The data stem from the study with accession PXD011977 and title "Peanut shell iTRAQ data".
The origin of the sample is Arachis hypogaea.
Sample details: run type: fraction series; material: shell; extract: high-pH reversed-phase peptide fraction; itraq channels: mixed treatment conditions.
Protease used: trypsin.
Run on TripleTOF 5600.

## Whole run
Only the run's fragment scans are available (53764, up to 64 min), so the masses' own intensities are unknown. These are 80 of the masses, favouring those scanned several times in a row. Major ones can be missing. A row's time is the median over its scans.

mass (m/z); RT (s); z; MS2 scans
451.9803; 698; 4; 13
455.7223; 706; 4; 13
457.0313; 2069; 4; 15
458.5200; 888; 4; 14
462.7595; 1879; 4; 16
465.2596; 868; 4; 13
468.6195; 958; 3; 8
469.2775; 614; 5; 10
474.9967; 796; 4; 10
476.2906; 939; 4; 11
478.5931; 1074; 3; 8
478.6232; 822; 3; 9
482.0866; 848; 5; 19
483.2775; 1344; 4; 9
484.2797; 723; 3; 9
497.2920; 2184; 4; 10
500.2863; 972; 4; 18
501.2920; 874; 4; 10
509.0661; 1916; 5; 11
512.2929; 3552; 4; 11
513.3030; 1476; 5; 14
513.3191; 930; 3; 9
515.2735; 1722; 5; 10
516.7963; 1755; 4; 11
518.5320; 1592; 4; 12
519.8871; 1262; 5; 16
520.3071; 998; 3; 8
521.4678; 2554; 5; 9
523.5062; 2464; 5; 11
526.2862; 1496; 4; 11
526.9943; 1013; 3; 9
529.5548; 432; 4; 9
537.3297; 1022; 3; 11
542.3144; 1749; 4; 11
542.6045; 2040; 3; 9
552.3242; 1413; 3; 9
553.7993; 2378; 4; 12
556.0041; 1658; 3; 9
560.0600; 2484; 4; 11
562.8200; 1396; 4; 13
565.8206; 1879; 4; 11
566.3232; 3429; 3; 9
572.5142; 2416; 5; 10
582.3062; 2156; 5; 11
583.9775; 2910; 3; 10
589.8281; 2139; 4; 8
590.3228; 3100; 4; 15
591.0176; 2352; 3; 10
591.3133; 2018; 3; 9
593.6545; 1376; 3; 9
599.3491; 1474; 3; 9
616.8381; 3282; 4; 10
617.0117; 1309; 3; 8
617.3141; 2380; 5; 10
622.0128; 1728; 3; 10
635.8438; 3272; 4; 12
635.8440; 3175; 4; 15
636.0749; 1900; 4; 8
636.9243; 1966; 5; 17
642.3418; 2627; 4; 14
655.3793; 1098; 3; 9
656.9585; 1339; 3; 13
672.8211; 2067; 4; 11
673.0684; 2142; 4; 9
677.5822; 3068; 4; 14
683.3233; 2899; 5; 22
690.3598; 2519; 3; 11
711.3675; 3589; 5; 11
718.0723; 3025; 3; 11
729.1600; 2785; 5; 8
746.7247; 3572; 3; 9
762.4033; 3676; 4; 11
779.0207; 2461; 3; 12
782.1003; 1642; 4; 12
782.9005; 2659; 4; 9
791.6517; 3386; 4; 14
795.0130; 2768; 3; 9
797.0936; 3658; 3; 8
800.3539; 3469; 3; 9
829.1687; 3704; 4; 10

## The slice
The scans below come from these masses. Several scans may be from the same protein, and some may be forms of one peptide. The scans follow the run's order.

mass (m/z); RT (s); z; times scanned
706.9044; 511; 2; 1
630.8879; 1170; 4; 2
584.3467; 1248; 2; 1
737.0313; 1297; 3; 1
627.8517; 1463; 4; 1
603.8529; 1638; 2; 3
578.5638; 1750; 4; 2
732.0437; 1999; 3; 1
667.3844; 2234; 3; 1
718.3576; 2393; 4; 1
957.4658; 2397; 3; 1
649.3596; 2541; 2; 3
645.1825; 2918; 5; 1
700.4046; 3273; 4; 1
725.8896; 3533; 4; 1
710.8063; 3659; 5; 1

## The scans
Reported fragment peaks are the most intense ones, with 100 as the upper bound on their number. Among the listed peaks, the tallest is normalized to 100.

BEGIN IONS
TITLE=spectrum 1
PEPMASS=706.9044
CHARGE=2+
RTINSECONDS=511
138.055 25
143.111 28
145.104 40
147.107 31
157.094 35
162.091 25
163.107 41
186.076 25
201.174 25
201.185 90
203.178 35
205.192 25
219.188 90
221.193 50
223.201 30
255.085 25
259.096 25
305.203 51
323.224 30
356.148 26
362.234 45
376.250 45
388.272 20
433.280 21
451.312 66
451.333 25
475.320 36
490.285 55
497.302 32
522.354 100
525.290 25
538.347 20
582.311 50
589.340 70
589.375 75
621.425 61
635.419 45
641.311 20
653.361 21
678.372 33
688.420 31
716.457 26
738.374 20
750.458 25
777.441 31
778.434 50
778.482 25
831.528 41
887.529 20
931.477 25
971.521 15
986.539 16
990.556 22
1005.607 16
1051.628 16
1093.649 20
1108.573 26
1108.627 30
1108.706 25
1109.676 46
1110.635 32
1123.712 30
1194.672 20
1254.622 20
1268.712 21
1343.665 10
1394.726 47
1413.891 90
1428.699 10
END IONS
Candidates:
#1 (+304.21)-GYGPVPSK(+304.21) (more likely than not, 80%)
#2 something else (less likely, 20%)
Identified fragments: b1 at 362.234, y1 at 451.312, a2 at 497.302, b2 at 525.290, y2 at 538.347, b3 at 582.311, y4-H2O at 716.457, b5 at 778.434, y5 at 831.528, y7 at 1051.628

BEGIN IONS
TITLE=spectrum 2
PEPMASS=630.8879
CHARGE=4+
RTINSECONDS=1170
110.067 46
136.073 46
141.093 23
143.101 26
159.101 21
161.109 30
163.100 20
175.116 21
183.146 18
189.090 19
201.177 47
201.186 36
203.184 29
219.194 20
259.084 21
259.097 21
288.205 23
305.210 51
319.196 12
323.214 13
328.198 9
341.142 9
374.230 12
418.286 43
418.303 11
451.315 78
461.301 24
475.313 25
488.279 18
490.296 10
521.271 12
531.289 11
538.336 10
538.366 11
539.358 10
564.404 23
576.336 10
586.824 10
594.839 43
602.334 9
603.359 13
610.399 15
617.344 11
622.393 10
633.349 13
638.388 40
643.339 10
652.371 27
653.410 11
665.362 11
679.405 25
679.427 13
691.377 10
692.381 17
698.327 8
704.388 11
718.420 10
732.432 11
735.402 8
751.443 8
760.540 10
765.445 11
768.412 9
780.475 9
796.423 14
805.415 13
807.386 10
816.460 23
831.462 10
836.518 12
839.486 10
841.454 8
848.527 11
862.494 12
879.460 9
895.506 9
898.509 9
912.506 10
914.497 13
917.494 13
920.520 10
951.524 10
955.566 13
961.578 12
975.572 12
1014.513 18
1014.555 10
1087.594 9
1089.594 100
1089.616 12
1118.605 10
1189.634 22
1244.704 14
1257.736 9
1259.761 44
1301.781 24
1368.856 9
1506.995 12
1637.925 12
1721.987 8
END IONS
Candidates:
#1 (+304.21)-IGYPILIK(+304.21)PTHGGGGK(+304.21) (almost certain, 99%)
Identified fragments: imm Y at 136.073, cleaved tag at 305.210, b1 at 418.303, y1 at 451.315, b2 at 475.313, y4 at 622.393, b3 at 638.388, y5 at 679.405, y10++ at 780.475, y6 at 816.460, b5 at 848.527, y7 at 917.494, y8 at 1014.555, b8 at 1506.995

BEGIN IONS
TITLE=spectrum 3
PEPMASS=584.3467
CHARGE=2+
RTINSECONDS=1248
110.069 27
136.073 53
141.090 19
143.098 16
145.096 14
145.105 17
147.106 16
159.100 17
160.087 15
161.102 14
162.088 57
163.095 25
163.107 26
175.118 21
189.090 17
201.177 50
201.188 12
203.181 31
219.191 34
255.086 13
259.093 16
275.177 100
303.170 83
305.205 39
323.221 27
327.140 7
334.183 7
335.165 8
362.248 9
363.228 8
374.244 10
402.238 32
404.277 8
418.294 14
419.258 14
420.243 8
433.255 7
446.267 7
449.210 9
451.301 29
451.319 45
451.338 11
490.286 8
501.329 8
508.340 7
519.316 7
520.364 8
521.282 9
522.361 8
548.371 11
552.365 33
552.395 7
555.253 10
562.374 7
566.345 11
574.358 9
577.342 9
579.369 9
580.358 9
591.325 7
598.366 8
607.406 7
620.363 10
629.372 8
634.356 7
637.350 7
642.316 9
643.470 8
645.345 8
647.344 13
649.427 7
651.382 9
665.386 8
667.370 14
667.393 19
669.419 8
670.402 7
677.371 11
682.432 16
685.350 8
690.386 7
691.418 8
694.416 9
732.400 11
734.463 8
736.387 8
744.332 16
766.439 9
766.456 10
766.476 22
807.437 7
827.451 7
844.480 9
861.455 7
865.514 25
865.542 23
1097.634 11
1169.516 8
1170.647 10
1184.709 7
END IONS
Candidates: unknown

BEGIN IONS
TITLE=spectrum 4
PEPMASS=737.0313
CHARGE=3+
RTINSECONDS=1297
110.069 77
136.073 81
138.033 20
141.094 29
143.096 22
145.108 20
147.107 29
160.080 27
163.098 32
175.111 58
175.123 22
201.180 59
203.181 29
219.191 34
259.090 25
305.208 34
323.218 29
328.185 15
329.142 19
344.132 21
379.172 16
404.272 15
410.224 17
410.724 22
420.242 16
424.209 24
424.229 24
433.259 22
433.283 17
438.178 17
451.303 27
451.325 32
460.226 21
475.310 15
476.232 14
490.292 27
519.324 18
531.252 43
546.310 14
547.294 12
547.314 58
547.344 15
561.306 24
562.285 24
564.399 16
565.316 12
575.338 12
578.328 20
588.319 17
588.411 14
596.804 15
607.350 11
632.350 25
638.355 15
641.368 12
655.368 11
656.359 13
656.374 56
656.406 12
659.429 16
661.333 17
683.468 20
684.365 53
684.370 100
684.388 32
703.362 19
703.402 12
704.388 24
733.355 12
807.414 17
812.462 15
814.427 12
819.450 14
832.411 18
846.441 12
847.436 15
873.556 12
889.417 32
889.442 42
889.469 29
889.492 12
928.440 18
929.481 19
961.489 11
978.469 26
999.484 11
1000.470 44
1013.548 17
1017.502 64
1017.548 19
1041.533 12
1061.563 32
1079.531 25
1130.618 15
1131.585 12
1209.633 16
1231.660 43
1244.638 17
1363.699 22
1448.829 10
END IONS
Candidates:
#1 (+304.21)-QGGHYMTLQGEAASLADR (almost certain, 99%)
Identified fragments: imm H at 110.069, imm Y at 136.073, b5++ at 424.229, b2 at 490.292, a3 at 519.324, b7-H2O++ at 531.252, b3 at 547.314, y5 at 561.306, b8++ at 596.804, a4 at 656.374, b4 at 684.370, y7 at 703.362, y8 at 832.411, b5 at 847.436, y9 at 889.442, b6 at 978.469, y10-H2O at 999.484, y10-NH3 at 1000.470, y10 at 1017.502, b7 at 1079.531

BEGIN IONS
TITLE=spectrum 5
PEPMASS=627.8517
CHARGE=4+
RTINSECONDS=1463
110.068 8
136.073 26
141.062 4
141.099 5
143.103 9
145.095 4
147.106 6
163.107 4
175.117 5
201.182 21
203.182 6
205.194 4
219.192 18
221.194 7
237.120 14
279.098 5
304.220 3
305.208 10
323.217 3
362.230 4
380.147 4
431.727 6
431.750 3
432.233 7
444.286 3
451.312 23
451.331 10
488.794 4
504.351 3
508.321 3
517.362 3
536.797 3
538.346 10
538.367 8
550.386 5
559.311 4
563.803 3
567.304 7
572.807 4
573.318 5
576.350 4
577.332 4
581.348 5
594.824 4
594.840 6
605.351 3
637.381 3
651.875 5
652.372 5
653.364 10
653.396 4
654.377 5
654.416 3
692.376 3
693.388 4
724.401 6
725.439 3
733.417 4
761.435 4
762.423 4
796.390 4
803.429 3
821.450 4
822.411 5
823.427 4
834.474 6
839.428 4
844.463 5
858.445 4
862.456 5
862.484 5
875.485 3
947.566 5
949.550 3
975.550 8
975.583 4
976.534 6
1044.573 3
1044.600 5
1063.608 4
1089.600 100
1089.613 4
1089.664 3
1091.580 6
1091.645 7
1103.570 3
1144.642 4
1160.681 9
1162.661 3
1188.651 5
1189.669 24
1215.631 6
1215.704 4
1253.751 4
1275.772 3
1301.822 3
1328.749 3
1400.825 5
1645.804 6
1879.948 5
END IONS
Candidates:
#1 (+304.21)-GERPMPATALSDDSILVK(+304.21) (highly likely, 90%)
Identified fragments: b1 at 362.230, y1 at 451.312, y2 at 550.386, b8-H2O++ at 563.803, b8++ at 572.807, y11++ at 733.417, b13++ at 823.427, b5-NH3 at 858.445, b5 at 875.485, y8-H2O at 1162.661, b9 at 1215.631, b10 at 1328.749, b13 at 1645.804

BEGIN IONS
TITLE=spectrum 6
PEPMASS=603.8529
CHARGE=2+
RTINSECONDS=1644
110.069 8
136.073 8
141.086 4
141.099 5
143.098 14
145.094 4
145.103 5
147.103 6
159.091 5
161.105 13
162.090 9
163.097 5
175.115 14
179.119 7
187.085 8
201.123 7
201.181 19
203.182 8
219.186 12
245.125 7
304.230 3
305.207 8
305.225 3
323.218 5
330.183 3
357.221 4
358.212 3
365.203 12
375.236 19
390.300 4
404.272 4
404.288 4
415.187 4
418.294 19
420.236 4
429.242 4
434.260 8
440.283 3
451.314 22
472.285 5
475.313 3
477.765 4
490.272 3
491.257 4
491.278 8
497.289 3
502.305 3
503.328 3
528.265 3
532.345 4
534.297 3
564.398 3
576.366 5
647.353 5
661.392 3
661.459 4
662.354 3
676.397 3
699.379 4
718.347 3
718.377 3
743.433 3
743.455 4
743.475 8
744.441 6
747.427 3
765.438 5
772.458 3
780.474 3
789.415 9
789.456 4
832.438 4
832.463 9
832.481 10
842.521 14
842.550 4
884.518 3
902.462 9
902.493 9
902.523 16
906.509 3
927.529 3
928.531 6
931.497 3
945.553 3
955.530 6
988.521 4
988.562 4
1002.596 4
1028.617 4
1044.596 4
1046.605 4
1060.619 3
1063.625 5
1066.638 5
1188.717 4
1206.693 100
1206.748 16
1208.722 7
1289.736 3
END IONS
Candidates:
#1 (+304.21)-LADLDLSR (about even, 60%)
#2 something else (about even, 40%)
Identified fragments: y2-NH3 at 245.125, y3-H2O at 357.221, y3-NH3 at 358.212, y3 at 375.236, a1 at 390.300, b1 at 418.294, y4 at 490.272, a3 at 576.366, y6 at 718.377, y7 at 789.415, b5 at 832.463, b6-H2O at 927.529, b6 at 945.553

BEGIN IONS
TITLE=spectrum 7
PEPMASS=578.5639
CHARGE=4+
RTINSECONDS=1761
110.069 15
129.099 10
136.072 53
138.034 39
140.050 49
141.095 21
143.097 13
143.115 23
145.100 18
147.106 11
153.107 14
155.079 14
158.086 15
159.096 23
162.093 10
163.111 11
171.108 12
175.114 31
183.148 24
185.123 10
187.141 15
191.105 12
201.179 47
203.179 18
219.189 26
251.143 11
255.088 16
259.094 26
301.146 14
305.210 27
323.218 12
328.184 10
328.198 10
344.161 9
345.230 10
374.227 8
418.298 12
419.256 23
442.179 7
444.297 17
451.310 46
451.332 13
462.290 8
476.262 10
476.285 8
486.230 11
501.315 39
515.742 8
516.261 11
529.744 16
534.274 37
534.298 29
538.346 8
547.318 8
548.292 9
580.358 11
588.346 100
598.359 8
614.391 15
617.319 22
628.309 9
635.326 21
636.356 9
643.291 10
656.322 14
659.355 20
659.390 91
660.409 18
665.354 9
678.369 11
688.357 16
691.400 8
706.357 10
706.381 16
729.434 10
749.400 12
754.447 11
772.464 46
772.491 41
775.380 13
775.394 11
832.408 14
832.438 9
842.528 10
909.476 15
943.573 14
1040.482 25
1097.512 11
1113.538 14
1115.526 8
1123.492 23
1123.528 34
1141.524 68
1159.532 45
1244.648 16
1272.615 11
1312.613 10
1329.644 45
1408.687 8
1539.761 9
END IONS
Candidates: not identified

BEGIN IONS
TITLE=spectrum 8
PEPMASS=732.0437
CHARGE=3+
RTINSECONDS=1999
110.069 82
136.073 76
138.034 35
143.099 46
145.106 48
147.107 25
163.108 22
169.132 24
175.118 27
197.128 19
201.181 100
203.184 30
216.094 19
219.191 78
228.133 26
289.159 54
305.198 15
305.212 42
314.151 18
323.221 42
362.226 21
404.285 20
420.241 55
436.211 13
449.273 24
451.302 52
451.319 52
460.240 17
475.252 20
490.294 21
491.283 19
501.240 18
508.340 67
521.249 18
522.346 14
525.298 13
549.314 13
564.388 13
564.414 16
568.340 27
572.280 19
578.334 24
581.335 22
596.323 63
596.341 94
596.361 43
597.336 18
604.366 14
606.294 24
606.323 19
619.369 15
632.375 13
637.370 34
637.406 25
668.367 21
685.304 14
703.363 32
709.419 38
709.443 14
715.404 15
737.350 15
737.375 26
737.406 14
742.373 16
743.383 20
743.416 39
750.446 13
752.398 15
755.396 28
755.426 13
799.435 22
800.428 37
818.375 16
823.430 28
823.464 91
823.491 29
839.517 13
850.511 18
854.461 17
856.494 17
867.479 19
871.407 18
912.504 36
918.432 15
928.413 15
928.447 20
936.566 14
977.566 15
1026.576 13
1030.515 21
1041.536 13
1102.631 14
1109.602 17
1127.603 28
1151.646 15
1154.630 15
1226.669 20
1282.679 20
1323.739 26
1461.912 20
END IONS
Candidates:
#1 (+304.21)-GYAFLSTTHLGGLAPDNR (almost certain, 99%)
Identified fragments: imm H at 110.069, imm Y at 136.073, y1 at 175.118, int LGG at 228.133, y2 at 289.159, cleaved tag at 305.212, y4 at 501.240, b2 at 525.298, a3 at 568.340, y5 at 572.280, b3-H2O at 578.334, b3 at 596.341, y7 at 742.373, b4 at 743.416, b12++ at 755.396, b5 at 856.494, y9 at 912.504, b7-H2O at 1026.576, b8-H2O at 1127.603, b9 at 1282.679

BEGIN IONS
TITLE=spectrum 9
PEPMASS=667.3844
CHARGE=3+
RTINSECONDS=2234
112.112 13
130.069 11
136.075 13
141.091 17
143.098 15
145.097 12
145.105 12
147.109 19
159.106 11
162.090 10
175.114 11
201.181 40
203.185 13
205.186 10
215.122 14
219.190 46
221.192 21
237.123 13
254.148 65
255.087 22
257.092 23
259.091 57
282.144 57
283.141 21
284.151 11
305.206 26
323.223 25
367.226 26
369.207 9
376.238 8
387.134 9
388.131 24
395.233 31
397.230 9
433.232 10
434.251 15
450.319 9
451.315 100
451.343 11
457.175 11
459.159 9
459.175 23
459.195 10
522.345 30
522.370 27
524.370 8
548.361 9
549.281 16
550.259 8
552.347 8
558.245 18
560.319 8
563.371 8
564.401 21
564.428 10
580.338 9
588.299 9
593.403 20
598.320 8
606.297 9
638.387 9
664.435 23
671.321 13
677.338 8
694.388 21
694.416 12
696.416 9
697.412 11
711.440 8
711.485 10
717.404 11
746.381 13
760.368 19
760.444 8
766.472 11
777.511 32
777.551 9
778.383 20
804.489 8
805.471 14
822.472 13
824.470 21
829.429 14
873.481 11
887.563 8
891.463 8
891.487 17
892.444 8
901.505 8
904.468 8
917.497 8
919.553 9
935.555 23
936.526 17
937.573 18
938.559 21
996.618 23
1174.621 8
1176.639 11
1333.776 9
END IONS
Candidates:
#1 (+304.21)-EN(+0.98)GATIIN(+0.98)GLFLK(+304.21) (more likely than not, 70%)
#2 (+304.21)-EN(+0.98)GATIINGLFLK(+304.21) isolated at M+1 (less likely, 15%)
Identified fragments for the first candidate: b1 at 434.251, y1 at 451.315, b2 at 549.281, y2 at 564.401, b3-H2O at 588.299, b3 at 606.297, b4 at 677.338, b5-H2O at 760.368, b5 at 778.383, b6 at 891.463, y6 at 996.618

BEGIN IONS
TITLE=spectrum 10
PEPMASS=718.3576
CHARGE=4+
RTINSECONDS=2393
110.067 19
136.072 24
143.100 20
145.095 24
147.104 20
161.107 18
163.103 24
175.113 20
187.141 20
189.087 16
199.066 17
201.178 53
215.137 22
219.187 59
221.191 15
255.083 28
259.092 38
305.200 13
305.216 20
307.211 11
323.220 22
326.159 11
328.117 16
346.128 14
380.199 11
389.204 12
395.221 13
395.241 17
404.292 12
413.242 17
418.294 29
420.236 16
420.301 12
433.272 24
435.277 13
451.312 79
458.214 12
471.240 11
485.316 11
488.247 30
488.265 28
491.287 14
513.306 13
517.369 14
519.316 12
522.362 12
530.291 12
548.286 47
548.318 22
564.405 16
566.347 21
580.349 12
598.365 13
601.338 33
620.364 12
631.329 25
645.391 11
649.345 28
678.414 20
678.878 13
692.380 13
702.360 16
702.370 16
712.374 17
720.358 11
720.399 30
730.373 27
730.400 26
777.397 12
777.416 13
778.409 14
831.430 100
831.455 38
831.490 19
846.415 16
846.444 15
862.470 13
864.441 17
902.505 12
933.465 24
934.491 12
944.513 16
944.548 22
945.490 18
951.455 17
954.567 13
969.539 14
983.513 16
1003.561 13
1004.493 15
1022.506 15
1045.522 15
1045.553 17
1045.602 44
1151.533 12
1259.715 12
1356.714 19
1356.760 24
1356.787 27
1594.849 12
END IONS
Candidates:
#1 (+304.21)-QDTAGSSAESEFPTLTLTEIQNAR (almost certain, 99%)
Identified fragments: b1 at 433.272, y4-NH3 at 471.240, y4 at 488.265, b2-H2O at 530.291, y5 at 601.338, b3-H2O at 631.329, b3 at 649.345, y12++ at 678.878, b4-H2O at 702.370, y6-H2O at 712.374, y6 at 730.373, b5 at 777.397, y7 at 831.430, b6-H2O at 846.415, b6 at 864.441, b7-H2O at 933.465, y8 at 944.513, b7 at 951.455, b8-H2O at 1004.493, b8 at 1022.506, y9 at 1045.553, b9 at 1151.533, y11 at 1259.715, y12 at 1356.760

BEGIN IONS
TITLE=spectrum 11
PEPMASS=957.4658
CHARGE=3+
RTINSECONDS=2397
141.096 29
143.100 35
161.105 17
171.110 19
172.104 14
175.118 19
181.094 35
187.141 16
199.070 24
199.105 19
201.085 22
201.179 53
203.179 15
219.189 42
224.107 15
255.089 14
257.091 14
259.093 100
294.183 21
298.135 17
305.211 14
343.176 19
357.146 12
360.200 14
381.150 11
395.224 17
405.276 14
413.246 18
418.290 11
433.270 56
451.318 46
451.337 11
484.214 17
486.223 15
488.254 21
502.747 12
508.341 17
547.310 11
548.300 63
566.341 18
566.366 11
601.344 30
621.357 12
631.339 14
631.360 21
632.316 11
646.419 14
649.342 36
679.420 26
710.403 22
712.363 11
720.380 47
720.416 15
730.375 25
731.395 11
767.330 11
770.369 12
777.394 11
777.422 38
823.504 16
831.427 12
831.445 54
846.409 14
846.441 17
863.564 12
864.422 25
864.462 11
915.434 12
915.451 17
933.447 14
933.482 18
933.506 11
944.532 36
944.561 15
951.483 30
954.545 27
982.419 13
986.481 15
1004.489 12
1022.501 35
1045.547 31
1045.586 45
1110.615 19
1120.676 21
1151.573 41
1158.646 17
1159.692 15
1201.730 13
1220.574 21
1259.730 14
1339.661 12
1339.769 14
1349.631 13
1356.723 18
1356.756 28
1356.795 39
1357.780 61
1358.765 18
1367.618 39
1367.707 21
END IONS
The same neutral mass as scan 10, at another charge and at about the same time. The peaks in common include scan 10's b8, y4, y5, y6, y7, y8, y9 and y12.
Candidates:
#1 (+304.21)-QDTAGSSAESEFPTLTLTEIQNAR (almost certain, 99%)
Identified fragments: y1 at 175.118, cleaved tag at 305.211, y3-NH3 at 343.176, y3 at 360.200, a1 at 405.276, b1 at 433.270, y4 at 488.254, b2 at 548.300, y5 at 601.344, a3 at 621.357, b3-H2O at 631.339, b3-NH3 at 632.316, b3 at 649.342, y6-H2O at 712.363, b4 at 720.380, y6 at 730.375, b5 at 777.394, y7 at 831.427, b6-H2O at 846.441, b6 at 864.422, b7-H2O at 933.447, y8 at 944.532, b7 at 951.483, b8-H2O at 1004.489, b8 at 1022.501, y9 at 1045.547, y10 at 1158.646, b10-H2O at 1220.574, b11-H2O at 1349.631, y12 at 1356.756, b11 at 1367.618

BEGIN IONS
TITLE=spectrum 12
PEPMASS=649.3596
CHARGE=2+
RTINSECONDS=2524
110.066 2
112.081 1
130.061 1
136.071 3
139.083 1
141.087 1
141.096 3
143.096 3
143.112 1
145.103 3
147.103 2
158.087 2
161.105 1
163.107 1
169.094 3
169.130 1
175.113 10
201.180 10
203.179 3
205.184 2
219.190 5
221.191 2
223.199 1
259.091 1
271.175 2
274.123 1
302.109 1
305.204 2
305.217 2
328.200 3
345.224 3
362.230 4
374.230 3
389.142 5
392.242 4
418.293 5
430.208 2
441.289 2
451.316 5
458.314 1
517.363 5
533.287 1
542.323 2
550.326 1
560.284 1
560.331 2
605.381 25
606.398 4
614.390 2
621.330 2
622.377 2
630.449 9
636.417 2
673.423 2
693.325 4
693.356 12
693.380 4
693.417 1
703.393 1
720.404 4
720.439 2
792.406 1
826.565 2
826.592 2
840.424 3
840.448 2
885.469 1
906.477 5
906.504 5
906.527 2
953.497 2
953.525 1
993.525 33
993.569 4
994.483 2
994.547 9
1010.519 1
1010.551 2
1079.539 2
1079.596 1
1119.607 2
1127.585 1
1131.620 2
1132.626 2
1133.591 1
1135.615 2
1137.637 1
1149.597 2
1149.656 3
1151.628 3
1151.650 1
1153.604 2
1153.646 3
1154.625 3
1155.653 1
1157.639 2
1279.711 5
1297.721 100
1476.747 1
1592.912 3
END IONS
Candidates:
#1 (+304.21)-SWDFLGLR (almost certain, 99%)
Identified fragments: y2-NH3 at 271.175, y3-NH3 at 328.200, y3 at 345.224, b1 at 392.242, y4-NH3 at 441.289, y4 at 458.314, a2 at 550.326, y5 at 605.381, b3 at 693.356, y6 at 720.404, b4 at 840.424, y7 at 906.477, b5 at 953.497, b6 at 1010.519, prec at 1297.721

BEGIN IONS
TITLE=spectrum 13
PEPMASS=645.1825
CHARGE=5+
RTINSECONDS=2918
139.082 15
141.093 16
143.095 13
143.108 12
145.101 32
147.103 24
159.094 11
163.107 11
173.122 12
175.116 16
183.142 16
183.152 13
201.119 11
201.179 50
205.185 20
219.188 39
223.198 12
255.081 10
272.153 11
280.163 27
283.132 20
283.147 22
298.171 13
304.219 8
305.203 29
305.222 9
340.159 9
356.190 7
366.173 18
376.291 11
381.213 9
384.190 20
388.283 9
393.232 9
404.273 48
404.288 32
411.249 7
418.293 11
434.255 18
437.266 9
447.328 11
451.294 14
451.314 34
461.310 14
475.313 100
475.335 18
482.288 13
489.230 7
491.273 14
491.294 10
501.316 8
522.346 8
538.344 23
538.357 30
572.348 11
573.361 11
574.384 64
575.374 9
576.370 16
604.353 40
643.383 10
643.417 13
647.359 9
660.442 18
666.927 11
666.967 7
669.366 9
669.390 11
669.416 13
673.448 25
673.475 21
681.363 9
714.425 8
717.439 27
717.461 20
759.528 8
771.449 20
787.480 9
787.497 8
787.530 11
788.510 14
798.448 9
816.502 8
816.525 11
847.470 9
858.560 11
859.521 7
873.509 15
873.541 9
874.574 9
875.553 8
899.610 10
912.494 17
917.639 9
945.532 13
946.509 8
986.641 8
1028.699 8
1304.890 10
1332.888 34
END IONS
Candidates:
#1 (+304.21)-VAVVNLK(+304.21)PGQTPISIAINEMSK(+304.21) (almost certain, 99%)
Identified fragments: a1 at 376.291, int PGQT at 384.190, b1 at 404.288, a2 at 447.328, y1 at 451.314, b2 at 475.313, y2 at 538.344, b3 at 574.384, y3 at 669.390, b4 at 673.448, b5 at 787.497, y4 at 798.448, y5 at 912.494, y15++ at 945.532, a7 at 1304.890, b7 at 1332.888
Probably mixed in: (+304.21)-EGLLVGISSGAAAAAAIR [z=3] - b2 at 491.273, y5 at 501.316, y6 at 572.348, y8 at 714.425, b4 at 717.439, y9 at 771.449

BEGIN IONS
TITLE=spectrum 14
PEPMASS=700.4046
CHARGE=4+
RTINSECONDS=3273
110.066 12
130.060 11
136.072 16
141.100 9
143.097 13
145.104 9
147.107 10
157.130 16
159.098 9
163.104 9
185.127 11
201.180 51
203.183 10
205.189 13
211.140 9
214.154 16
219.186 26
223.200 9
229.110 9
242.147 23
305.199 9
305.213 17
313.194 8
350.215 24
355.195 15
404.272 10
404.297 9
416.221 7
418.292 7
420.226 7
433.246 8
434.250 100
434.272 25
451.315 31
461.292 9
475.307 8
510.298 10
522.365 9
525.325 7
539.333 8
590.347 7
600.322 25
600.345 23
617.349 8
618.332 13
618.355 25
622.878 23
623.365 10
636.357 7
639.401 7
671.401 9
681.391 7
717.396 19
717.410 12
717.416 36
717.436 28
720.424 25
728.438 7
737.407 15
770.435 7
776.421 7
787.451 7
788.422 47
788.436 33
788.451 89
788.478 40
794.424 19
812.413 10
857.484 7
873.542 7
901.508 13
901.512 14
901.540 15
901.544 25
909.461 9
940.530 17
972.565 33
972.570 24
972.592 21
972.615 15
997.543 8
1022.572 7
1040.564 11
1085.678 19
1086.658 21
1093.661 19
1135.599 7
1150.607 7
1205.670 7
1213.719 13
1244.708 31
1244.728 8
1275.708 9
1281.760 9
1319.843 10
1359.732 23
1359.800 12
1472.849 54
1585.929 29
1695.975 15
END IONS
Candidates:
#1 (+304.21)-EPSVALALQILDGTPLRPGDK(+304.21) (almost certain, 99%)
Identified fragments: cleaved tag at 305.213, int PSVA at 355.195, b1 at 434.250, y1 at 451.315, a3 at 590.347, b3-H2O at 600.322, b3 at 618.332, y9++ at 622.878, y3 at 623.365, b4 at 717.410, y4 at 720.424, b5-H2O at 770.435, b5 at 788.451, y13++ at 857.484, b6 at 901.540, b7 at 972.565, y6-NH3 at 972.570, y7 at 1086.658, b9 at 1213.719, y9 at 1244.728, y10 at 1359.732, y11 at 1472.849, y12 at 1585.929, b14-NH3 at 1695.975

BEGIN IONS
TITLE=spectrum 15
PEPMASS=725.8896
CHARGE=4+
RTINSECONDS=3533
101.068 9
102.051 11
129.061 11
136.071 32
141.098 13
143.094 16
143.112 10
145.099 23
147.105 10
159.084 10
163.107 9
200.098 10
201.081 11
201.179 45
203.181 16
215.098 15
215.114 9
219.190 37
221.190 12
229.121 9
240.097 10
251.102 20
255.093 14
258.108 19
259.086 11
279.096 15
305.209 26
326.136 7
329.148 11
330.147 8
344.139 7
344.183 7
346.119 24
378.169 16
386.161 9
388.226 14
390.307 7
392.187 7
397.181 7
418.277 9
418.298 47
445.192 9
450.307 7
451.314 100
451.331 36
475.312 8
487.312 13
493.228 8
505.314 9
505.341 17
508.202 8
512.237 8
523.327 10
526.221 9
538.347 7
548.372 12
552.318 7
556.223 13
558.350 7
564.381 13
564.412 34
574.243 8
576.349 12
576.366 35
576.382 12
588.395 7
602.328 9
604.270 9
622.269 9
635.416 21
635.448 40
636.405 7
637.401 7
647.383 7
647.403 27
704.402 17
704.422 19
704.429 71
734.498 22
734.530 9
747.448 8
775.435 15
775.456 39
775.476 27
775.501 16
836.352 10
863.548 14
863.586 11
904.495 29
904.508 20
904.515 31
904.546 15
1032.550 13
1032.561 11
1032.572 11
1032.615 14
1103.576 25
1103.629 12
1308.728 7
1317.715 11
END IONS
Candidates:
#1 (+304.21)-LSAAGAEQAVDYITEDVEVAIK(+304.21) (almost certain, 99%)
Identified fragments: int GAE-H2O at 240.097, int GAE at 258.108, int AEQ at 329.148, int ITE at 344.183, int VDY at 378.169, a1 at 390.307, b1 at 418.298, int TEDV at 445.192, y1 at 451.314, b2-H2O at 487.312, int DYIT at 493.228, a3 at 548.372, b3-H2O at 558.350, y2 at 564.412, b3 at 576.366, y3 at 635.448, b4 at 647.403, b5 at 704.422, y4 at 734.498, b6 at 775.456, y5 at 863.548, b7 at 904.508, b8 at 1032.561, b11 at 1317.715

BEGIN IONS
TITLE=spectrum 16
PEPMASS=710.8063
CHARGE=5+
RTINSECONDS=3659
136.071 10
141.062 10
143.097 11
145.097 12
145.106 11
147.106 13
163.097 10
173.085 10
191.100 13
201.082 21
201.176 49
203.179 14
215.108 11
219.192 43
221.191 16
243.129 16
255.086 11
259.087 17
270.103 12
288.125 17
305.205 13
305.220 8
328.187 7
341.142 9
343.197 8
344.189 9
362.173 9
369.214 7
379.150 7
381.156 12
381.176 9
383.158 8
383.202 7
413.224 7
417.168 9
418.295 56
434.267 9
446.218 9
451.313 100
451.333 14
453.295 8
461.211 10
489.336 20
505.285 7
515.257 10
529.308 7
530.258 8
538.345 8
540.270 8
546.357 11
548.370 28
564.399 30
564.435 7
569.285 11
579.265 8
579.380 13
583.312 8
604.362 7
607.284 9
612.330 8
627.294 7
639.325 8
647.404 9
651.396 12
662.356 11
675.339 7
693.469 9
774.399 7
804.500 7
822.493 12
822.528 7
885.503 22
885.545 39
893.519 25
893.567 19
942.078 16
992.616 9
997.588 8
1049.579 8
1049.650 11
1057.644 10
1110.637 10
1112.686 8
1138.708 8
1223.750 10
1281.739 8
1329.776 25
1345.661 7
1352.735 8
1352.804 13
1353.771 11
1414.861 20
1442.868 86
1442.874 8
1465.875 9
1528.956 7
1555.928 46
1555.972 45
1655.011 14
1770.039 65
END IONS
Candidates:
#1 (+304.21)-LAGTATVRPSALIVDIFGTEALGVAEELK(+304.21) (almost certain, 99%)
Identified fragments: int IVD at 328.187, int PSAL at 369.214, b1 at 418.295, y1 at 451.313, b2 at 489.336, b3 at 546.357, y2 at 564.399, b4 at 647.404, y4 at 822.493, y5 at 893.519, b16++ at 942.078, b8-NH3 at 1057.644, b11 at 1329.776, a12 at 1414.861, b12 at 1442.868, b13 at 1555.928, b14 at 1655.011, b15 at 1770.039

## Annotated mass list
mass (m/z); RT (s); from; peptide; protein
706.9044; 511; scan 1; (+304.21)-GYGPVPSK(+304.21) (uncertain); Subtilisin-like protease (A0A444ZQF9), if the peptide is right
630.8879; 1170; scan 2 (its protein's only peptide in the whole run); (+304.21)-IGYPILIK(+304.21)PTHGGGGK(+304.21); Methylcrotonoyl-CoA carboxylase subunit alpha (A0A445EFE9) (rests on one peptide)
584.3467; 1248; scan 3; not assigned; -
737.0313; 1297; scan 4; (+304.21)-QGGHYMTLQGEAASLADR; Enoyl reductase (ER) domain-containing protein (A0A444Y427)
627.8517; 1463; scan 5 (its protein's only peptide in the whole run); (+304.21)-GERPMPATALSDDSILVK(+304.21); Protein SIEVE ELEMENT OCCLUSION B (A0A444YT61) (rests on one peptide)
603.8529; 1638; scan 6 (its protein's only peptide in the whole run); (+304.21)-LADLDLSR (uncertain); Leucine-rich repeat-containing N-terminal plant-type domain-containing protein (A0A445BV85), if the peptide is right (rests on one peptide)
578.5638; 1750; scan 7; not assigned; -
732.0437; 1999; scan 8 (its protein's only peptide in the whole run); (+304.21)-GYAFLSTTHLGGLAPDNR; Bacterial surface antigen (D15) domain-containing protein (A0A445C564) (rests on one peptide)
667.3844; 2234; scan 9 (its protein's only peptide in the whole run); (+304.21)-EN(+0.98)GATIIN(+0.98)GLFLK(+304.21) (uncertain); Geranylgeranyl diphosphate reductase, chloroplastic (A0A445EJB4) (rests on one peptide)
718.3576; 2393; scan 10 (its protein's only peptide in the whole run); (+304.21)-QDTAGSSAESEFPTLTLTEIQNAR; VHS domain-containing protein (A0A444YUC2) (rests on one peptide)
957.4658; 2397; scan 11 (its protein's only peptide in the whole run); (+304.21)-QDTAGSSAESEFPTLTLTEIQNAR; VHS domain-containing protein (A0A444YUC2) (rests on one peptide)
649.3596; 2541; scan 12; (+304.21)-SWDFLGLR; a variant or close relative of Subtilisin-like protease (A0A444ZQF9)
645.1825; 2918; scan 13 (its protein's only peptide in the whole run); (+304.21)-VAVVNLK(+304.21)PGQTPISIAINEMSK(+304.21); Heat shock 70 kDa protein 17 (A0A445DKT8) (rests on one peptide)
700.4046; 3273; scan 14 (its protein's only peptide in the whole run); (+304.21)-EPSVALALQILDGTPLRPGDK(+304.21); RRM domain-containing protein (A0A444XNT7) (rests on one peptide)
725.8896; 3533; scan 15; (+304.21)-LSAAGAEQAVDYITEDVEVAIK(+304.21); Enoyl reductase (ER) domain-containing protein (A0A444Y427)
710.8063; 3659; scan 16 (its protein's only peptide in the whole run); (+304.21)-LAGTATVRPSALIVDIFGTEALGVAEELK(+304.21); Glycosyltransferase (A0A444Z9Z5) (rests on one peptide)

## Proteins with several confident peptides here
- Scans 4 and 15: 2 peptides of Enoyl reductase (ER) domain-containing protein (Ahy_B08g092495, A0A444Y427). These scans cover residues 214-235 and 260-277 of its 364 residues.